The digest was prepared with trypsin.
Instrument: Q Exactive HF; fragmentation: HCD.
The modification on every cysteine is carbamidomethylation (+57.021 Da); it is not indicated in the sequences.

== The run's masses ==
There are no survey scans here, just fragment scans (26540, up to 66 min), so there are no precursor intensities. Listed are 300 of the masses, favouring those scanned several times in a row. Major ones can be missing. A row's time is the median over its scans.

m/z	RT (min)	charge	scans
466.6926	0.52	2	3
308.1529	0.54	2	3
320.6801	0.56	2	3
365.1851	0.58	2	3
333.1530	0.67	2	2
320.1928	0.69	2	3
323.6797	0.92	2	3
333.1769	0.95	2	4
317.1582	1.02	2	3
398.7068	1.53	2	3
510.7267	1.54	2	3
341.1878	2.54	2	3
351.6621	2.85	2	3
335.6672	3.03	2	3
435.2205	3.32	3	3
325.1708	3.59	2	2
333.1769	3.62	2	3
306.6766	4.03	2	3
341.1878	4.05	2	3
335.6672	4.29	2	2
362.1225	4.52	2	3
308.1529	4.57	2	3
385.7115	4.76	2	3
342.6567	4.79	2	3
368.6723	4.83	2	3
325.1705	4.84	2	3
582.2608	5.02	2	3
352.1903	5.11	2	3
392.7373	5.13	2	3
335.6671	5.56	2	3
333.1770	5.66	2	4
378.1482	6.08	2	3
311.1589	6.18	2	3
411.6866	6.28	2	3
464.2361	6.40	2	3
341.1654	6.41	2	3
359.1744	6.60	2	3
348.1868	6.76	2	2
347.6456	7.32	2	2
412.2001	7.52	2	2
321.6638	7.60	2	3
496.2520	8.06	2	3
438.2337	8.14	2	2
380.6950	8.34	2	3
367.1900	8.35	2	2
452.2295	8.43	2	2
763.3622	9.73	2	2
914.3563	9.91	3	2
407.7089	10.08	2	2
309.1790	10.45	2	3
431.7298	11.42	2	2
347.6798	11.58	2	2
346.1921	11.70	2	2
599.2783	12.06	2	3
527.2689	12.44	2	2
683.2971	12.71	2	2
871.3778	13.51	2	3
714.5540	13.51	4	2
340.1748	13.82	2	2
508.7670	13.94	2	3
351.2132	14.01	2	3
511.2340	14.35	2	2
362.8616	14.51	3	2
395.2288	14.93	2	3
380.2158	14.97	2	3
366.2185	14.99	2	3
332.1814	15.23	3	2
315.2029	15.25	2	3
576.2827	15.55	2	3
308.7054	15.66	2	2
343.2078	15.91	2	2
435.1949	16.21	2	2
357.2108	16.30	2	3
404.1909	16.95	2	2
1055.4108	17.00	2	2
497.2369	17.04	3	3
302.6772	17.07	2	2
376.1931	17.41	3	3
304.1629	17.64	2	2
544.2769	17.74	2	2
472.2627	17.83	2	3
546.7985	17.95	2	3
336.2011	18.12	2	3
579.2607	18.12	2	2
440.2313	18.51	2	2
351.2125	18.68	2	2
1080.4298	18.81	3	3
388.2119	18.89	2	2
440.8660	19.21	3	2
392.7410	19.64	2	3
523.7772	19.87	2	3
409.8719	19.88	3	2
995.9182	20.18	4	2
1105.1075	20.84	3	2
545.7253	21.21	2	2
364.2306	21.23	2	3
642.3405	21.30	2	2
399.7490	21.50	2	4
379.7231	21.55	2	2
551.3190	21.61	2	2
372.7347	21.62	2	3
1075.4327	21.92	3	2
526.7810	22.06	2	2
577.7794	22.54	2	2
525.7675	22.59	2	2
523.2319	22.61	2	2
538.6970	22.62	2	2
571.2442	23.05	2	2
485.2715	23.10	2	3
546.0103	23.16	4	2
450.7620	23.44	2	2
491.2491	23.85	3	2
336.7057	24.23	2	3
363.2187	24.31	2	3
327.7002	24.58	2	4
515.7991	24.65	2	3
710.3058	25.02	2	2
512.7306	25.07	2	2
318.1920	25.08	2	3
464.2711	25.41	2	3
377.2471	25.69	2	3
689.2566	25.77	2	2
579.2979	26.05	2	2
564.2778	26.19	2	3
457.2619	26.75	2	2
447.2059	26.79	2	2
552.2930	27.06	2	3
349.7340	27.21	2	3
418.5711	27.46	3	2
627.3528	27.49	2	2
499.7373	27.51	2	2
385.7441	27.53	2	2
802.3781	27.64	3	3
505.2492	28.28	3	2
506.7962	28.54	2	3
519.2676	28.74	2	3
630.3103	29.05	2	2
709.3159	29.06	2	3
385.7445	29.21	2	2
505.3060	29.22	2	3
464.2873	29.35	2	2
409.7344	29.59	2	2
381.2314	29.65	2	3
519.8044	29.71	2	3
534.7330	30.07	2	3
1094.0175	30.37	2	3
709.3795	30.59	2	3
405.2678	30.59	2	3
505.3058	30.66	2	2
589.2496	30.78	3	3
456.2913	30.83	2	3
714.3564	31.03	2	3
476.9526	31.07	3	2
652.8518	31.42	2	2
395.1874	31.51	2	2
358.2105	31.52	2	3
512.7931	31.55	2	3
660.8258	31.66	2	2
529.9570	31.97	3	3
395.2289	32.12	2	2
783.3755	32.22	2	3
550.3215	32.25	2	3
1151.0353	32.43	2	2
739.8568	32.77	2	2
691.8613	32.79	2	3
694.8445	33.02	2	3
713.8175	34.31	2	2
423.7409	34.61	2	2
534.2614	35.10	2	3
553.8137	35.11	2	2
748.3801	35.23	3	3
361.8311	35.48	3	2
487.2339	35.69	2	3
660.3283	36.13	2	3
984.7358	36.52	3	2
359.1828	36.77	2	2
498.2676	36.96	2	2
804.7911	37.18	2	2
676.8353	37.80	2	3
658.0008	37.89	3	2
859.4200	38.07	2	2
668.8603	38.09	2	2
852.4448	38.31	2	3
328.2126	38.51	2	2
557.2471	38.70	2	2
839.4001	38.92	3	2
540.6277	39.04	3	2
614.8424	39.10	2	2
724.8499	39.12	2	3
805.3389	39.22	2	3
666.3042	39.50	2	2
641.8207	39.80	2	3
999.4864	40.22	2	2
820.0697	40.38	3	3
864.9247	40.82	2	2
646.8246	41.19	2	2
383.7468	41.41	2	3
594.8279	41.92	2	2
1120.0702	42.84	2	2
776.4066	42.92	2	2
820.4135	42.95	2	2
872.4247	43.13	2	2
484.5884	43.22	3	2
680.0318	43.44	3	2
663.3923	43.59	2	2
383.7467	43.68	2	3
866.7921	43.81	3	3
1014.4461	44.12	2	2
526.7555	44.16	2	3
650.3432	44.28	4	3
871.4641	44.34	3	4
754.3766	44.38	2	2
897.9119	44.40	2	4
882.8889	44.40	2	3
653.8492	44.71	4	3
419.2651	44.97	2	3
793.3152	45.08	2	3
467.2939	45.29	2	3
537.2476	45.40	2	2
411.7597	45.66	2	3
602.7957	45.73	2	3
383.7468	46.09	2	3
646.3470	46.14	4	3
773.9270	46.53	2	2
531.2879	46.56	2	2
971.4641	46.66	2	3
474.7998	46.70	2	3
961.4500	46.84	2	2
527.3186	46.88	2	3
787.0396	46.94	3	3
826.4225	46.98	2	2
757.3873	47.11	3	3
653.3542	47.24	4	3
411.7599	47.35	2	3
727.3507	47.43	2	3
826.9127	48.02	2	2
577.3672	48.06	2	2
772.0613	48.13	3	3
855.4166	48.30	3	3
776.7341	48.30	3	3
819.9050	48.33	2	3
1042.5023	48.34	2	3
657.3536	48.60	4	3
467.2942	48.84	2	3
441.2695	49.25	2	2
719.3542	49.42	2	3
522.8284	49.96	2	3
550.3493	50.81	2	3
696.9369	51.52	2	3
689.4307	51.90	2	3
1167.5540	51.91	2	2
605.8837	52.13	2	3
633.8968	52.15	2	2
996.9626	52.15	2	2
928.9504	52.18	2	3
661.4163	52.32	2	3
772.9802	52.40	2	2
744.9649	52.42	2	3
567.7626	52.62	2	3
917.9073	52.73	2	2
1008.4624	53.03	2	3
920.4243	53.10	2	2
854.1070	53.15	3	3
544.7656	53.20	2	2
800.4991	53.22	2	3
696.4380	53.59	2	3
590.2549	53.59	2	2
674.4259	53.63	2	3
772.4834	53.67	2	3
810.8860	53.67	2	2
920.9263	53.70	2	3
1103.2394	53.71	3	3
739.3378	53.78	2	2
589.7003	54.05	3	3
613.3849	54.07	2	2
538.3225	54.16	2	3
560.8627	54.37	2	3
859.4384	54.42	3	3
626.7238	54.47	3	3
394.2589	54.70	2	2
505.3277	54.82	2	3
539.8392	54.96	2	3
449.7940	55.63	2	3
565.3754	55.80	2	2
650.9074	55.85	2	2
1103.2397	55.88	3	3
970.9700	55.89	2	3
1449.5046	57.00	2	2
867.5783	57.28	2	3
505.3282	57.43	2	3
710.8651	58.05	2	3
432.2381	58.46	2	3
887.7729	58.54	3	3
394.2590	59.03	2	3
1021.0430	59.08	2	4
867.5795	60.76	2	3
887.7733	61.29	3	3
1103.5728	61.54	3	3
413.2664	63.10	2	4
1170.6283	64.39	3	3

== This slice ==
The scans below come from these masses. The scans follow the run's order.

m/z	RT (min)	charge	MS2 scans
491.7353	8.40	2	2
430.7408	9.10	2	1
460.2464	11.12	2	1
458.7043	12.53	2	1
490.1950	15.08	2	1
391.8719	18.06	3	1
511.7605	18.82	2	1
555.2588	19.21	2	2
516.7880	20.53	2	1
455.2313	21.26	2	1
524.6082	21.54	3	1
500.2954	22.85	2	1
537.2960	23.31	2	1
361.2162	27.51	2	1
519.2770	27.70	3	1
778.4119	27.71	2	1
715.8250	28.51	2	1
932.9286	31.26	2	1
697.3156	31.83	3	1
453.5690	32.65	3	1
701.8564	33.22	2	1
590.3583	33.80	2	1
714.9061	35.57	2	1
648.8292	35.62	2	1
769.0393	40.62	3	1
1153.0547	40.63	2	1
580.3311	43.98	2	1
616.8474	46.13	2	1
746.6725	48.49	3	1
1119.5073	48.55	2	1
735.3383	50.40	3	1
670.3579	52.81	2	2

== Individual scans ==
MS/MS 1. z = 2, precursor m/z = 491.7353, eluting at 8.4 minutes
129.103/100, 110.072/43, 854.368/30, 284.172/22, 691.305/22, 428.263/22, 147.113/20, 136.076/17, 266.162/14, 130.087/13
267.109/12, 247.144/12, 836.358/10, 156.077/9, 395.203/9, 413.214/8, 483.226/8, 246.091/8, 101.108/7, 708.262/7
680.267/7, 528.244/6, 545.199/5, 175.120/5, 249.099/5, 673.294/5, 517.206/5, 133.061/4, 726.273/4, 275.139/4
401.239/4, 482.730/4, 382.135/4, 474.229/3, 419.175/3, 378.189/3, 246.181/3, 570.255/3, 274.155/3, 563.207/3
Best match: KYYN[Deamidated]EHK
Certainty: near certain, 99%
Fragment matches:
mz,ion
147.113,y1
284.172,y2
413.214,y3
528.244,y4
691.305,y5
854.368,y6
570.255,b4
836.358,b6
129.103,y1-H2O
130.087,y1-NH3
266.162,y2-H2O
395.203,y3-H2O
673.294,y5-H2O
419.175,y6-NH3 2+
274.155,b2-H2O
275.139,b2-NH3
101.108,a1
482.730,precursor-H2O 2+
483.226,precursor-NH3 2+
249.099,int EH-H2O
267.109,int EH
382.135,int N[Deamidated]EH
545.199,int YN[Deamidated]EH
110.072,imm H
136.076,imm Y

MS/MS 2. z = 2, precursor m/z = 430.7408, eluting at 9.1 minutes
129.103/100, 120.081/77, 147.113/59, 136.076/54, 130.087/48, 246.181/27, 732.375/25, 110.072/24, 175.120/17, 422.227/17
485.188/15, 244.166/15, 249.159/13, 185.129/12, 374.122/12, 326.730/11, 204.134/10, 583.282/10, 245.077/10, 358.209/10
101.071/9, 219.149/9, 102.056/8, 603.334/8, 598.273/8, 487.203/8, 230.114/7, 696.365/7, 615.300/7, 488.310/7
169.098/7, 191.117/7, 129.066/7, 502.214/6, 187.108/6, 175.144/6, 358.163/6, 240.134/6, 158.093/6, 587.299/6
Best match: KEDEIVK
Certainty: near certain, 99%
Fragment matches:
mz,ion
147.113,y1
246.181,y2
488.310,y4
603.334,y5
732.375,y6
502.214,b4
615.300,b5
129.103,y1-H2O
130.087,y1-NH3
240.134,b2-H2O
485.188,b4-NH3
598.273,b5-NH3
696.365,b6-H2O
422.227,precursor-NH3 2+
358.163,int DEI
374.122,int EDE
487.203,int EDEI
102.056,imm E

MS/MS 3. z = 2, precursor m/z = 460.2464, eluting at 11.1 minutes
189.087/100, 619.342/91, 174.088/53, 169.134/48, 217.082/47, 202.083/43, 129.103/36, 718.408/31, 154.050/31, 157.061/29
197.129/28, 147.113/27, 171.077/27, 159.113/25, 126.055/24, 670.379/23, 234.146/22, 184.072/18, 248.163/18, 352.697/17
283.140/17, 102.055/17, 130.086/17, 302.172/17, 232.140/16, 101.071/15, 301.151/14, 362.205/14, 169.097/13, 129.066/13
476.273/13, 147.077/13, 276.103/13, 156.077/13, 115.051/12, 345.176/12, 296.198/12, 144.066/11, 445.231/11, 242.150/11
Best match: NSVGSLQSK
Certainty: near certain, 99%
Fragment matches:
mz,ion
147.113,y1
234.146,y2
362.205,y3
619.342,y6
718.408,y7
202.083,b2
301.151,b3
129.103,y1-H2O
130.086,y1-NH3
345.176,y3-NH3
184.072,b2-H2O
283.140,b3-H2O
174.088,a2
101.071,imm Q

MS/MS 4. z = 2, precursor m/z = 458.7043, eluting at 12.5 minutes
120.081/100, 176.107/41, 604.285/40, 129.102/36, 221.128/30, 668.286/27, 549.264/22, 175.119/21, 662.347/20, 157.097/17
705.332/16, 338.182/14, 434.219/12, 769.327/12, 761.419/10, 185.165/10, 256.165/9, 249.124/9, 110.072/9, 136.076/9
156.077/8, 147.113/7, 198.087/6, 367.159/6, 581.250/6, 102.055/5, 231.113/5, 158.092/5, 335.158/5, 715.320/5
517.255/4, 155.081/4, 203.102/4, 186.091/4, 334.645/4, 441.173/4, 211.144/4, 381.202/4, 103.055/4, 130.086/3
Best match: FTSM[Oxidation]CVR
Certainty: near certain, 99%
Fragment matches:
mz,ion
175.119,y1
434.219,y3
581.250,y4
668.286,y5
334.645,y5 2+
769.327,y6
249.124,b2
158.092,y1-NH3
517.255,y4-CH4SO
604.285,y5-CH4SO
705.332,y6-CH4SO
231.113,b2-H2O
221.128,a2
120.081,imm F

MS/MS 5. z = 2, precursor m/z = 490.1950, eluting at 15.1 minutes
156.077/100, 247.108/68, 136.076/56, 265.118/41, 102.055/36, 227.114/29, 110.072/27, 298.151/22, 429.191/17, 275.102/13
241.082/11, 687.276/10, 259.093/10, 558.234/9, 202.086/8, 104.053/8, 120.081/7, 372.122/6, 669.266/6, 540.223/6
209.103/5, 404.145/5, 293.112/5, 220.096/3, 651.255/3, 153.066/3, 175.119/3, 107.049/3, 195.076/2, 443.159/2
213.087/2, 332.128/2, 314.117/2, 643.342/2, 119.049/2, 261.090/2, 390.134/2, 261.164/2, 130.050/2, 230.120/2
Best match: EYEEMAAH
Certainty: near certain, 99%
Fragment matches:
mz,ion
156.077,y1
227.114,y2
298.151,y3
429.191,y4
558.234,y5
687.276,y6
293.112,b2
209.103,y2-H2O
540.223,y5-H2O
669.266,y6-H2O
275.102,b2-H2O
404.145,b3-H2O
102.055,a1
265.118,a2
241.082,int EE-H2O
259.093,int EE
261.090,int EM
314.117,int EMA-H2O
332.128,int EMA
372.122,int EEM-H2O
390.134,int EEM
104.053,imm M
110.072,imm H
136.076,imm Y

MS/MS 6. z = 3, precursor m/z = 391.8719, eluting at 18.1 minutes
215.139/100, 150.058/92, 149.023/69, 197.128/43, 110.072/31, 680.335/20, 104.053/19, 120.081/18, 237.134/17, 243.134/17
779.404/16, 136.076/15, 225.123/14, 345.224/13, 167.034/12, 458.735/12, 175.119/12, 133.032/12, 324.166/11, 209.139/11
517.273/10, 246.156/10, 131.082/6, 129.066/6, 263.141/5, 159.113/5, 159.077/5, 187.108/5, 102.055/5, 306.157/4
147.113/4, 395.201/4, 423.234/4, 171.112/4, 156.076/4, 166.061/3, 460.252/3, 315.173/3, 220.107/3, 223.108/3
Best match: ASVHVYGDVAR
Certainty: near certain, 99%
Fragment matches:
mz,ion
175.119,y1
246.156,y2
345.224,y3
460.252,y4
517.273,y5
680.335,y6
779.404,y7
458.735,y8 2+
306.157,y8 3+
159.077,b2
395.201,b4
131.082,a2
324.166,int SVH
423.234,int SVHV
110.072,imm H
136.076,imm Y

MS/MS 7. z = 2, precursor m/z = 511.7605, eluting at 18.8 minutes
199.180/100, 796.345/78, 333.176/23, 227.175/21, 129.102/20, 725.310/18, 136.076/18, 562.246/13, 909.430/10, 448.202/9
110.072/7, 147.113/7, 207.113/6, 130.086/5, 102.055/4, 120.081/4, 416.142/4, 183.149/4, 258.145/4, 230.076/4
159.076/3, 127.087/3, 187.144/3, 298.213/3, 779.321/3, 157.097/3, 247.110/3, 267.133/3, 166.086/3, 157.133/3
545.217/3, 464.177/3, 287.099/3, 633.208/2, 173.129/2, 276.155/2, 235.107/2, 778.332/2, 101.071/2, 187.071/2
Best match: LIAYNDGEK
Certainty: near certain, 99%
Fragment matches:
mz,ion
147.113,y1
276.155,y2
333.176,y3
448.202,y4
562.246,y5
725.310,y6
796.345,y7
909.430,y8
227.175,b2
298.213,b3
129.102,y1-H2O
130.086,y1-NH3
258.145,y2-H2O
545.217,y5-NH3
778.332,y7-H2O
779.321,y7-NH3
199.180,a2
159.076,int GE-CO
187.071,int GE
207.113,int AY-CO
230.076,int ND
235.107,int AY
287.099,int NDG
416.142,int NDGE
464.177,int AYND
102.055,imm E
136.076,imm Y

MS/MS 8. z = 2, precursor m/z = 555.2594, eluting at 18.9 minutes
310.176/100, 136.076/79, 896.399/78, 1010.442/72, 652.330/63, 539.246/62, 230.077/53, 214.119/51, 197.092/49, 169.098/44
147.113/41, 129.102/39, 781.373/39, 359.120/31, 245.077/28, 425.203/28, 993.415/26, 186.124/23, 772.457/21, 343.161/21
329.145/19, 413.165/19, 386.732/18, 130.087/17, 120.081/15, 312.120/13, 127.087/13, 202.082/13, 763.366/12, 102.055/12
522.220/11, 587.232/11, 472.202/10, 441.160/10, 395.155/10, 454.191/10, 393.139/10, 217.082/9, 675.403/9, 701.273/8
Best match: VNDEINDYK
Certainty: near certain, 99%
Fragment matches:
mz,ion
147.113,y1
310.176,y2
425.203,y3
539.246,y4
652.330,y5
781.373,y6
896.399,y7
1010.442,y8
214.119,b2
329.145,b3
129.102,y1-H2O
130.087,y1-NH3
522.220,y4-NH3
763.366,y6-H2O
993.415,y8-NH3
197.092,b2-NH3
312.120,b3-NH3
441.160,b4-NH3
186.124,a2
202.082,int ND-CO
217.082,int DE-CO
230.077,int ND
245.077,int DE
343.161,int IND
359.120,int NDE
393.139,int NDY
472.202,int NDEI
102.055,imm E
136.076,imm Y

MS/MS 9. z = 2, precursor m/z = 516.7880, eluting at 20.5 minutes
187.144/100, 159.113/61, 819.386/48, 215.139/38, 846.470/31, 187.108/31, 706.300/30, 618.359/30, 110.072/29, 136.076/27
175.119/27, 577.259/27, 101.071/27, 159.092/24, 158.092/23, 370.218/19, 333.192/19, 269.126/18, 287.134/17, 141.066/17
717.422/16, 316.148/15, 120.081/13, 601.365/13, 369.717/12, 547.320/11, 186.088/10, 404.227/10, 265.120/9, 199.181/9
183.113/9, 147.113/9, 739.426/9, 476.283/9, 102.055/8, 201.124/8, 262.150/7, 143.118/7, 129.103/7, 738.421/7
Best match: SVEVAAVTTR
Certainty: near certain, 99%
Fragment matches:
mz,ion
175.119,y1
476.283,y4
547.320,y5
618.359,y6
717.422,y7
846.470,y8
187.108,b2
316.148,b3
158.092,y1-NH3
159.113,a2
102.055,imm E

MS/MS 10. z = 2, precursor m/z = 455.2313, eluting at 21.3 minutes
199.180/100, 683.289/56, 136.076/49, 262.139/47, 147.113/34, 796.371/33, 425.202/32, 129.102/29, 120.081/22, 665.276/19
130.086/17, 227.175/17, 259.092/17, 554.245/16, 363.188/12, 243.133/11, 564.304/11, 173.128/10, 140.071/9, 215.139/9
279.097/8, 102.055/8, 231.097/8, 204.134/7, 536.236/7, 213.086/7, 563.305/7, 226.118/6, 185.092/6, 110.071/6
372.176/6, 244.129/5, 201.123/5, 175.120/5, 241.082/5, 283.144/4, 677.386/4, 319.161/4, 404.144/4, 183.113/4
Best match: LLEEYDK
Certainty: near certain, 99%
Fragment matches:
mz,ion
147.113,y1
262.139,y2
425.202,y3
554.245,y4
683.289,y5
796.371,y6
227.175,b2
129.102,y1-H2O
130.086,y1-NH3
244.129,y2-H2O
536.236,y4-H2O
665.276,y5-H2O
199.180,a2
215.139,int LE-CO
231.097,int EE-CO
241.082,int EE-H2O
243.133,int LE
259.092,int EE
279.097,int YD
372.176,int LEE
102.055,imm E
136.076,imm Y

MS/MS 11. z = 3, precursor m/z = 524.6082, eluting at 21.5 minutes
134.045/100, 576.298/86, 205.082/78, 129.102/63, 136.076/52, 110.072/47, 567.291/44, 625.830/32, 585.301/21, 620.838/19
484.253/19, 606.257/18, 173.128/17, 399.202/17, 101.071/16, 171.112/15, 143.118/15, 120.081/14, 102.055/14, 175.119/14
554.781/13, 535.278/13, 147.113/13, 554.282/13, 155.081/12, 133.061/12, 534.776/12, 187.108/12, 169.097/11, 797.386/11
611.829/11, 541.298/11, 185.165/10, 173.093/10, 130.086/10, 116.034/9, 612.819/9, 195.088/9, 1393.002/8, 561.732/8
Best match: KVVM[Oxidation]GEHIGTTVVAD
Certainty: very likely, 90%
Fragment matches:
mz,ion
134.045,y1
205.082,y2
797.386,b7
399.202,b7 2+
484.253,b9 2+
534.776,b10 2+
585.301,b11 2+
116.034,y1-H2O
576.298,b11-H2O 2+
625.830,b12-H2O 2+
143.118,int IG-CO
171.112,int IG
102.055,imm E
110.072,imm H
535.278,b10 2+ 13C

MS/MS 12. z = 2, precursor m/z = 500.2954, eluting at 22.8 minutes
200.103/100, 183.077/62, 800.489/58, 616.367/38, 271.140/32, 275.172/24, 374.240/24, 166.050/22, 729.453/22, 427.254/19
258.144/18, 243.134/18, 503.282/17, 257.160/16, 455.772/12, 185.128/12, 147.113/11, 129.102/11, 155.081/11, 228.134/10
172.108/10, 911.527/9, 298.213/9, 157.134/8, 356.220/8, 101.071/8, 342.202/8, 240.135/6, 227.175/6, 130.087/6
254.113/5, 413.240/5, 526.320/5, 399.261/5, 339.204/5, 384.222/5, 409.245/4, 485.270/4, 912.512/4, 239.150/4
Best match: AQAILEVQK
Certainty: near certain, 99%
Fragment matches:
mz,ion
147.113,y1
275.172,y2
374.240,y3
503.282,y4
616.367,y5
729.453,y6
800.489,y7
200.103,b2
271.140,b3
384.222,b4
129.102,y1-H2O
130.087,y1-NH3
257.160,y2-H2O
258.144,y2-NH3
485.270,y4-H2O
356.220,y6-H2O 2+
911.527,y8-NH3
455.772,y8-H2O 2+
183.077,b2-NH3
254.113,b3-NH3
172.108,a2
157.134,int AI-CO
185.128,int AI
227.175,int IL
228.134,int VQ
243.134,int LE
298.213,int AIL
342.202,int LEV
427.254,int AILE
101.071,imm Q

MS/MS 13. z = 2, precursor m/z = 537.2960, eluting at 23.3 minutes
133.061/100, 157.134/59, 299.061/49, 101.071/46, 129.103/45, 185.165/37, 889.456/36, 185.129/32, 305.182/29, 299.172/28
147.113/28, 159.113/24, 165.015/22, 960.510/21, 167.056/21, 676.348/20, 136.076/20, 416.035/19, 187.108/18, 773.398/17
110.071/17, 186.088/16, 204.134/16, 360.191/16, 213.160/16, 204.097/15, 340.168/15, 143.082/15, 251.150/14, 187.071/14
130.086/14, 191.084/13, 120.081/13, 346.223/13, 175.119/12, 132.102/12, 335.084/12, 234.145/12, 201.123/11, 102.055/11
Best match: LAGGVVDEVSK
Certainty: near certain, 99%
Fragment matches:
mz,ion
147.113,y1
234.145,y2
676.348,y6
889.456,y9
960.510,y10
185.129,b2
299.172,b4
129.103,y1-H2O
130.086,y1-NH3
157.134,a2
186.088,int AGG
102.055,imm E

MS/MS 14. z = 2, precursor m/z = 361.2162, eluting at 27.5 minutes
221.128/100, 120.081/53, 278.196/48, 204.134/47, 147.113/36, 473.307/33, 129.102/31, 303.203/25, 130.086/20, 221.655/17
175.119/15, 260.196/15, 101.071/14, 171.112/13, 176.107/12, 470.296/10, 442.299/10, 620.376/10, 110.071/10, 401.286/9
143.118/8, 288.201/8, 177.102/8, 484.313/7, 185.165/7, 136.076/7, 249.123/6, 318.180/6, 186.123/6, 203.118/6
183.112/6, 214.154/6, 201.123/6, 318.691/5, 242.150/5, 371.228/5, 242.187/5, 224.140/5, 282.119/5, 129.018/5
Best match: TFGLVGK
Certainty: near certain, 98%
Fragment matches:
mz,ion
147.113,y1
204.134,y2
303.203,y3
473.307,y5
620.376,y6
249.123,b2
129.102,y1-H2O
130.086,y1-NH3
186.123,y2-H2O
221.128,a2
143.118,int GL-CO
171.112,int GL
318.180,int FGL
120.081,imm F

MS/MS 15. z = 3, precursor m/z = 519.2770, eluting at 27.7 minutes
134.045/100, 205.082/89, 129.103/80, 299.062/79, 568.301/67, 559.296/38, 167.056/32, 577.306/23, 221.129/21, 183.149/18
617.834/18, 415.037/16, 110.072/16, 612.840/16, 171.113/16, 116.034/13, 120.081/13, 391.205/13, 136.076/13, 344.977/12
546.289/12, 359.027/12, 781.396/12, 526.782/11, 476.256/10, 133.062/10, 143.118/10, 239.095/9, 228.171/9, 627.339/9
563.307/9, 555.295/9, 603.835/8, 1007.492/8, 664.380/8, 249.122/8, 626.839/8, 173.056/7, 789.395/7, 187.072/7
Compared with scan 11, this peptide measures about 15.99 Da lighter. The peaks in common include that scan's y1 and y2. Moved by the same mass, divided by the ion's charge: that scan's b7 to 781.396, b7 2+ to 391.205, b9 2+ to 476.256, b10 2+ to 526.782, b11 2+ to 577.306.
Best match: KVVMGEHIGTTVVAD
Certainty: near certain, 99%
Fragment matches:
mz,ion
134.045,y1
205.082,y2
228.171,b2
781.396,b7
391.205,b7 2+
476.256,b9 2+
526.782,b10 2+
577.306,b11 2+
626.839,b12 2+
116.034,y1-H2O
187.072,y2-H2O
221.129,b4-NH3 2+
568.301,b11-H2O 2+
617.834,b12-H2O 2+
143.118,int IG-CO
171.113,int IG
110.072,imm H
627.339,b12 2+ 13C

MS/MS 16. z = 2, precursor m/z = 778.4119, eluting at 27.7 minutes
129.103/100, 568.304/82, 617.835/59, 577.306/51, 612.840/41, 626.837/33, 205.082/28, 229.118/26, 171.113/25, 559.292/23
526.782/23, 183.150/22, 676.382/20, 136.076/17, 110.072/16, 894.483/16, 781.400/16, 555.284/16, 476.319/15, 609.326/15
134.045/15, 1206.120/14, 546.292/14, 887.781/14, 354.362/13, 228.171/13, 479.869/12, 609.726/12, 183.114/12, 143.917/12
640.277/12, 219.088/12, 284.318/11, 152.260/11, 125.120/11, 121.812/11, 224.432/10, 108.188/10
The same neutral mass as scan 15, in a different charge state and at about the same time. Recurring here: that scan's b2, b7, b10 2+, b11 2+, b12 2+, y1 and y2.
Best match: KVVMGEHIGTTVVAD
Certainty: near certain, 99%
Fragment matches:
mz,ion
134.045,y1
205.082,y2
228.171,b2
781.400,b7
894.483,b8
526.782,b10 2+
577.306,b11 2+
626.837,b12 2+
676.382,b13 2+
568.304,b11-H2O 2+
617.835,b12-H2O 2+
171.113,int IG
110.072,imm H

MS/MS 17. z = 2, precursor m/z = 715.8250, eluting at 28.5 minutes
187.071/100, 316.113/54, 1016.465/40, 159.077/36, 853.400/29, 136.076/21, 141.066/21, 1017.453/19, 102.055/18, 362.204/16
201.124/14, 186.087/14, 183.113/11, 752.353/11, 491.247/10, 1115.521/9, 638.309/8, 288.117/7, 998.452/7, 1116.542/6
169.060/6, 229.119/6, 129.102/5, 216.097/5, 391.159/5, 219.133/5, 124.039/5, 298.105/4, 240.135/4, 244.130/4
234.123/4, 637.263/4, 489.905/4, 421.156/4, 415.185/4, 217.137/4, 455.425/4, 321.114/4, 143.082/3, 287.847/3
Best match: GEEVYTNFENTK
Certainty: near certain, 99%
Fragment matches:
mz,ion
362.204,y3
491.247,y4
638.309,y5
752.353,y6
853.400,y7
1016.465,y8
1115.521,y9
187.071,b2
316.113,b3
415.185,b4
129.102,y1-H2O
998.452,y8-H2O
169.060,b2-H2O
298.105,b3-H2O
159.077,a2
288.117,a3
201.124,int EV-CO
216.097,int TN
229.119,int EV
391.159,int NFE
102.055,imm E
136.076,imm Y

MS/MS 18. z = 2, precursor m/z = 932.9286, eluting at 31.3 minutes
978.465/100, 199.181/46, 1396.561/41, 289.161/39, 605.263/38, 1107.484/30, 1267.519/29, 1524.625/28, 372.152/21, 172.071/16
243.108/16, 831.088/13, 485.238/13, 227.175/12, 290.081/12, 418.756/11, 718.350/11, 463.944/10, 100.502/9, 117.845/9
Best match: ILNGAECEPYLNSDNR
Certainty: near certain, 99%
Fragment matches:
mz,ion
289.161,y2
605.263,y5
718.350,y6
978.465,y8
1267.519,y10
1396.561,y11
1524.625,y13
227.175,b2
199.181,a2
172.071,int NG
243.108,int NGA
290.081,int EC
372.152,int NGAE

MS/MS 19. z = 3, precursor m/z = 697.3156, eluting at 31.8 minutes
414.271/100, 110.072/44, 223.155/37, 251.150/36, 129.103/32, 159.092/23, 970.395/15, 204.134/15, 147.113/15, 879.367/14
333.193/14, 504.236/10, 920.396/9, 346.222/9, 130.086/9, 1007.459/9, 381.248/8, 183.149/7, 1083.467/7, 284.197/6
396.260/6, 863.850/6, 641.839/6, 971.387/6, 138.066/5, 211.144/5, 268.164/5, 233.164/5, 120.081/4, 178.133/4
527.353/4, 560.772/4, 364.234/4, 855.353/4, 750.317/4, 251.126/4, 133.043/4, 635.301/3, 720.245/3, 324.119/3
Best match: HLLSCDEDIKEDNGMWK
Certainty: near certain, 99%
Fragment matches:
mz,ion
147.113,y1
333.193,y2
635.301,y5
750.317,y6
879.367,y7
1007.459,y8
504.236,y8 2+
560.772,y9 2+
863.850,y14 2+
920.396,y15 2+
251.150,b2
364.234,b3
855.353,b7
970.395,b8
1083.467,b9
129.103,y1-H2O
130.086,y1-NH3
346.222,b3-H2O
223.155,a2
110.072,imm H
133.043,imm C(cam)
159.092,imm W

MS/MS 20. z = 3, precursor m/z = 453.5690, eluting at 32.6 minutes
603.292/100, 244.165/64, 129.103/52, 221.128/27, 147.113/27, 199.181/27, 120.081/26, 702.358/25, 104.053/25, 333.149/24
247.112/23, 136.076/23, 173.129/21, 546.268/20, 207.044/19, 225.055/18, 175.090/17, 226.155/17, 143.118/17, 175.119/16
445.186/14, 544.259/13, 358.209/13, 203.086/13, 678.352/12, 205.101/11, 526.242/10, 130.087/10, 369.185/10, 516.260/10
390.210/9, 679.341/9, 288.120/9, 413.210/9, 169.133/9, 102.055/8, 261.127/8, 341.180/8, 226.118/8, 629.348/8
Best match: MAVGGAGIVGGMNPK
Certainty: near certain, 99%
Fragment matches:
mz,ion
147.113,y1
244.165,y2
358.209,y3
546.268,y5
603.292,y6
702.358,y7
203.086,b2
544.259,b7
129.103,y1-H2O
130.087,y1-NH3
226.155,y2-H2O
341.180,y3-NH3
526.242,b7-H2O
175.090,a2
516.260,a7
104.053,imm M

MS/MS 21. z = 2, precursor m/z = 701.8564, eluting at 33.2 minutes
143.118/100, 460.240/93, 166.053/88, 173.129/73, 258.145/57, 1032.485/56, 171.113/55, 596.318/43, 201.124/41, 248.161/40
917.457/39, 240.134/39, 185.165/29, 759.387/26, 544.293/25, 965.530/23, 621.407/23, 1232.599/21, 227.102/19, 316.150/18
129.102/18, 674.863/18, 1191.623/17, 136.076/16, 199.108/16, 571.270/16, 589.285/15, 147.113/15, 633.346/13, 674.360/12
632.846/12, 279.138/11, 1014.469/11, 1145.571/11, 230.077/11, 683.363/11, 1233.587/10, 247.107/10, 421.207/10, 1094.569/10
Best match: GISIDGTGIEPDTK
Certainty: near certain, 99%
Fragment matches:
mz,ion
147.113,y1
248.161,y2
460.240,y4
589.285,y5
759.387,y7
917.457,y9
1032.485,y10
1145.571,y11
1232.599,y12
171.113,b2
258.145,b3
129.102,y1-H2O
571.270,y5-H2O
1014.469,y10-H2O
240.134,b3-H2O
143.118,a2
173.129,int IS-CO
199.108,int EP-CO
201.124,int IS
227.102,int EP
316.150,int SID

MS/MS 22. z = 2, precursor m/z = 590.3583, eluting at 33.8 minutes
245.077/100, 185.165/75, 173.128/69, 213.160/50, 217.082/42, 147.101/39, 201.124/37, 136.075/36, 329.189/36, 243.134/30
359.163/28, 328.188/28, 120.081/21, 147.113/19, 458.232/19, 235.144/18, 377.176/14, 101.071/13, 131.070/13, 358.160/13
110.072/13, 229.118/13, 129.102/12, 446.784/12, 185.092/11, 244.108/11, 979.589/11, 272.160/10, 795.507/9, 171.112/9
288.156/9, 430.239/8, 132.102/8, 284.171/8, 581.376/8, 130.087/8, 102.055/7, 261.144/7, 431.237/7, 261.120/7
Best match: SISPTILIAHK
Certainty: near certain, 99%
Fragment matches:
mz,ion
147.113,y1
284.171,y2
581.376,y5
795.507,y7
446.784,y8 2+
979.589,y9
201.124,b2
288.156,b3
129.102,y1-H2O
130.087,y1-NH3
173.128,a2
110.072,imm H

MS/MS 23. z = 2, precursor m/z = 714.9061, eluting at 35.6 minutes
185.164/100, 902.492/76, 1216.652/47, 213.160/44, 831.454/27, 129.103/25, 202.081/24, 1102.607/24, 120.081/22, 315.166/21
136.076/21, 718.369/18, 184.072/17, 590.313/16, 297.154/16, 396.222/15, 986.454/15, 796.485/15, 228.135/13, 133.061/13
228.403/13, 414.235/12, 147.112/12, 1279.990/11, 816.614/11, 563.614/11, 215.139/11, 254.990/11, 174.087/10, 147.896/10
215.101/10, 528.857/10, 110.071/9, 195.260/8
Best match: VINSLALQNSIEK
Certainty: near certain, 99%
Fragment matches:
mz,ion
147.112,y1
590.313,y5
718.369,y6
831.454,y7
902.492,y8
1102.607,y10
1216.652,y11
213.160,b2
414.235,b4
129.103,y1-H2O
396.222,b4-H2O
185.164,a2
174.087,int NS-CO
184.072,int NS-H2O
202.081,int NS
228.135,int IN
297.154,int INS-H2O
315.166,int INS

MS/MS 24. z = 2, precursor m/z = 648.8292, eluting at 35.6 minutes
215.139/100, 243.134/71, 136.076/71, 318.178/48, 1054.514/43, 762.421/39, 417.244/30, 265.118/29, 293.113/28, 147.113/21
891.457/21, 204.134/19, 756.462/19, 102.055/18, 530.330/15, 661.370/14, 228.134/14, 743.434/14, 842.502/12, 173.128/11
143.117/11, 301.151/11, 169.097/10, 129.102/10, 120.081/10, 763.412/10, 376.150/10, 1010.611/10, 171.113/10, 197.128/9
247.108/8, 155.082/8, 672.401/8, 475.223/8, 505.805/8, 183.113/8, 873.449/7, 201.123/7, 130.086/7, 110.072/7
Best match: LEYETMIVNGK
Certainty: near certain, 99%
Fragment matches:
mz,ion
147.113,y1
204.134,y2
318.178,y3
417.244,y4
530.330,y5
661.370,y6
762.421,y7
891.457,y8
1054.514,y9
243.134,b2
129.102,y1-H2O
130.086,y1-NH3
301.151,y3-NH3
873.449,y8-H2O
215.139,a2
265.118,int EY-CO
293.113,int EY
475.223,int ETMI
102.055,imm E
136.076,imm Y

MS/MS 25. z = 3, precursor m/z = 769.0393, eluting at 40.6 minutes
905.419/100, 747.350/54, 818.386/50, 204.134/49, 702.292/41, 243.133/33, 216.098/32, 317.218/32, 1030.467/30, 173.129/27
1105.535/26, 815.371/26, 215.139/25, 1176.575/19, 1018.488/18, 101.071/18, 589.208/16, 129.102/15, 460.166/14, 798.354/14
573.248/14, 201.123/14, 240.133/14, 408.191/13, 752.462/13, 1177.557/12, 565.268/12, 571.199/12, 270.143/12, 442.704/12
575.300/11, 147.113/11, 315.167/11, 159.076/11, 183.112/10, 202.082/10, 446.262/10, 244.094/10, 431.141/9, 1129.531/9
Best match: IESNEEISQVASISAGDEEIGK
Certainty: near certain, 99%
Fragment matches:
mz,ion
147.113,y1
204.134,y2
317.218,y3
446.262,y4
575.300,y5
747.350,y7
818.386,y8
905.419,y9
1105.535,y11
1176.575,y12
243.133,b2
573.248,b5
702.292,b6
815.371,b7
1030.467,b9
1129.531,b10
129.102,y1-H2O
798.354,b7-NH3
215.139,a2
159.076,int AS
173.129,int IS-CO
183.112,int IS-H2O
201.123,int IS
202.082,int SN
216.098,int SQ
244.094,int NE
315.167,int SQV
431.141,int GDEE
460.166,int ESNE
101.071,imm Q

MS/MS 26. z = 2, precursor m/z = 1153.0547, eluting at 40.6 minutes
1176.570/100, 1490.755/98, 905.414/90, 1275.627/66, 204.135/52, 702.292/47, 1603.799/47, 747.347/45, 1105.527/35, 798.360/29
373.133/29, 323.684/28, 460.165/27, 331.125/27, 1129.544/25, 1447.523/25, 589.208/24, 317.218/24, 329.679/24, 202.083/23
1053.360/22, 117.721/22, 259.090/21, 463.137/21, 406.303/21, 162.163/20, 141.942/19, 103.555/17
Same neutral mass as scan 25, in a different charge state and at about the same time. Recurring here: that scan's b6, b10, y2, y3, y7, y9, y11 and y12.
Best match: IESNEEISQVASISAGDEEIGK
Certainty: very likely, 90%
Fragment matches:
mz,ion
204.135,y2
317.218,y3
747.347,y7
905.414,y9
1105.527,y11
1176.570,y12
1275.627,y13
1490.755,y15
1603.799,y16
702.292,b6
1129.544,b10
798.360,b7-NH3
202.083,int SN
259.090,int EE
331.125,int ESN
373.133,int NEE
460.165,int ESNE

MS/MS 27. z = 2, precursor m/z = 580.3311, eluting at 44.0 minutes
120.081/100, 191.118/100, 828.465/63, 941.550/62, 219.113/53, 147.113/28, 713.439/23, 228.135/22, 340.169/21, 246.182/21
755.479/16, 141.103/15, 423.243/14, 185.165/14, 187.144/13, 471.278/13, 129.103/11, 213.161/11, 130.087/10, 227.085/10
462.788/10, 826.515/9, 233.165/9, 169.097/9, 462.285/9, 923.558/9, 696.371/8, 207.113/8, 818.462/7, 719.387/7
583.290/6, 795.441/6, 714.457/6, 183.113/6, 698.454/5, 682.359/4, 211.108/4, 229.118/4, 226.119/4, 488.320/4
Best match: LN[Deamidated]IVSSVEGLK
Certainty: likely, 65%
Fragment matches:
mz,ion
147.113,y1
719.387,y7
818.462,y8
229.118,b2
129.103,y1-H2O
130.087,y1-NH3
211.108,b2-H2O

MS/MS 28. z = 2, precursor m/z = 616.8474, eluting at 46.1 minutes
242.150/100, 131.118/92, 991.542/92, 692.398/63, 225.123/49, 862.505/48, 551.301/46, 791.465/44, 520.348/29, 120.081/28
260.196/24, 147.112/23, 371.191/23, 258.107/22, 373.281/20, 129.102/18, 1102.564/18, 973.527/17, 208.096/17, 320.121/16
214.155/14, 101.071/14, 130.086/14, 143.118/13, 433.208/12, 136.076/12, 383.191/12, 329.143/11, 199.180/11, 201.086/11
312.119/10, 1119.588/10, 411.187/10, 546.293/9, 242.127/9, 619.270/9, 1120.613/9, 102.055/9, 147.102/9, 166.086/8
Best match: IQEAVGDFLLK
Certainty: near certain, 99%
Fragment matches:
mz,ion
147.112,y1
260.196,y2
373.281,y3
520.348,y4
692.398,y6
791.465,y7
862.505,y8
991.542,y9
242.150,b2
371.191,b3
129.102,y1-H2O
130.086,y1-NH3
973.527,y9-H2O
1102.564,y10-NH3
551.301,y10-H2O 2+
225.123,b2-NH3
214.155,a2
201.086,int EA
258.107,int QE
320.121,int GDF
329.143,int QEA
433.208,int GDFL
101.071,imm Q
102.055,imm E
120.081,imm F

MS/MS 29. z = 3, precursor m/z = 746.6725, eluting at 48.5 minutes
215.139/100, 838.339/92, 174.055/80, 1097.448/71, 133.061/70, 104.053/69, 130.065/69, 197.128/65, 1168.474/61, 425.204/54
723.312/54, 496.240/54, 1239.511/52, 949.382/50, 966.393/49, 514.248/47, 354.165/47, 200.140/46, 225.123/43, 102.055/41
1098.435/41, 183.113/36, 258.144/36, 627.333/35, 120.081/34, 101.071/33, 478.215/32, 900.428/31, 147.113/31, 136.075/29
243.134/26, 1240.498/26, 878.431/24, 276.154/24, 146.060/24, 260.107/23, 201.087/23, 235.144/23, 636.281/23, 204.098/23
Best match: EIEAAIADSVAAMQDSGTSDEK
Certainty: near certain, 99%
Fragment matches:
mz,ion
147.113,y1
276.154,y2
478.215,y4
636.281,y6
723.312,y7
838.339,y8
966.393,y9
1168.474,y11
1239.511,y12
243.134,b2
514.248,b5
627.333,b6
900.428,b9
258.144,y2-H2O
225.123,b2-H2O
354.165,b3-H2O
425.204,b4-H2O
496.240,b5-H2O
102.055,a1
215.139,a2
201.087,int EA
260.107,int MQ
101.071,imm Q
104.053,imm M

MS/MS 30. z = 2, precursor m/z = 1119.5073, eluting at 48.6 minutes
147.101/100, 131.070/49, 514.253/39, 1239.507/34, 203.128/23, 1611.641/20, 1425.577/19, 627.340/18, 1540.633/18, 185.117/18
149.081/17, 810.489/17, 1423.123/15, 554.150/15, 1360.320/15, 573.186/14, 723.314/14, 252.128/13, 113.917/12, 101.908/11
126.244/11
The same neutral mass as scan 29, in a different charge state and at about the same time. The peaks in common include that scan's b5, b6, y7 and y12.
Best match: EIEAAIADSVAAMQDSGTSDEK
Certainty: toss-up, 60%
Fragment matches:
mz,ion
723.314,y7
1239.507,y12
1540.633,y15
514.253,b5
627.340,b6

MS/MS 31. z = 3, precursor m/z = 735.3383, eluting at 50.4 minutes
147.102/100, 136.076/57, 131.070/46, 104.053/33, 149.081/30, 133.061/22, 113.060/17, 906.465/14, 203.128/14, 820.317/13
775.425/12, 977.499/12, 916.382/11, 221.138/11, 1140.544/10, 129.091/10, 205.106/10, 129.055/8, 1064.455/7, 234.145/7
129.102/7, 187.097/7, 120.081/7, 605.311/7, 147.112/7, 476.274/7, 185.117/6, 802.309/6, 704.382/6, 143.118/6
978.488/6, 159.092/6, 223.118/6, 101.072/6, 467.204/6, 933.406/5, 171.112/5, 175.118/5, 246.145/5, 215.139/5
Best match: QYGGAGGDNLMYAMAVEELSK
Certainty: near certain, 99%
Fragment matches:
mz,ion
147.112,y1
234.145,y2
476.274,y4
605.311,y5
704.382,y6
775.425,y7
906.465,y8
977.499,y9
1140.544,y10
820.317,b9
933.406,b10
1064.455,b11
129.102,y1-H2O
802.309,b9-H2O
916.382,b10-NH3
101.072,a1
104.053,imm M
136.076,imm Y

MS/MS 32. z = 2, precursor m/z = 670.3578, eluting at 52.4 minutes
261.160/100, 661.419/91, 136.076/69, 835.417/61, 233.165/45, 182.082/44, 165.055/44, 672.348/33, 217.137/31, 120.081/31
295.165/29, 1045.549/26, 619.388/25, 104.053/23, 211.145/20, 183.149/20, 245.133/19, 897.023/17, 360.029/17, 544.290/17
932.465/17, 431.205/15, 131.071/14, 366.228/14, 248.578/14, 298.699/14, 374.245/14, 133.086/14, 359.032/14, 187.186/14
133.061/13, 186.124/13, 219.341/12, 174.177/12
Best match: IPWFQYPIIY
Certainty: near certain, 99%
Fragment matches:
mz,ion
182.082,y1
295.165,y2
211.145,b2
544.290,b4
672.348,b5
835.417,b6
932.465,b7
1045.549,b8
183.149,a2
431.205,int PWF
120.081,imm F
136.076,imm Y

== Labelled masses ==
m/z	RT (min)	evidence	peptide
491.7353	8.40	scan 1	KYYN[Deamidated]EHK
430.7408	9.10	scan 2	KEDEIVK
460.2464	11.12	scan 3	NSVGSLQSK
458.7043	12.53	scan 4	FTSM[Oxidation]CVR
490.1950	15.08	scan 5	EYEEMAAH
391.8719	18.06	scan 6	ASVHVYGDVAR
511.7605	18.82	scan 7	LIAYNDGEK
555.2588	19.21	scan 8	VNDEINDYK
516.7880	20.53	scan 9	SVEVAAVTTR
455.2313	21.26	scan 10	LLEEYDK
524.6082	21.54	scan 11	KVVM[Oxidation]GEHIGTTVVAD
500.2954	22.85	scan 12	AQAILEVQK
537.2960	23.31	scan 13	LAGGVVDEVSK
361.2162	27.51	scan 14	TFGLVGK
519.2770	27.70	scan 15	KVVMGEHIGTTVVAD
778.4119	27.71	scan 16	KVVMGEHIGTTVVAD
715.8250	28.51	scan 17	GEEVYTNFENTK
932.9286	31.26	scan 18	ILNGAECEPYLNSDNR
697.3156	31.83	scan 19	HLLSCDEDIKEDNGMWK
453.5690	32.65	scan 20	MAVGGAGIVGGMNPK
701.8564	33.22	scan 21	GISIDGTGIEPDTK
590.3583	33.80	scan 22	SISPTILIAHK
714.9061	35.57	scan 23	VINSLALQNSIEK
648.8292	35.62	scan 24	LEYETMIVNGK
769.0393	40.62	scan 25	IESNEEISQVASISAGDEEIGK
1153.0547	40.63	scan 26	IESNEEISQVASISAGDEEIGK
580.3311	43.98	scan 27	LN[Deamidated]IVSSVEGLK (uncertain)
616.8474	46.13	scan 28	IQEAVGDFLLK
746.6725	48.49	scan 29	EIEAAIADSVAAMQDSGTSDEK
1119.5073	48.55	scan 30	EIEAAIADSVAAMQDSGTSDEK (uncertain)
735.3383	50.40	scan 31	QYGGAGGDNLMYAMAVEELSK
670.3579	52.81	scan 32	IPWFQYPIIY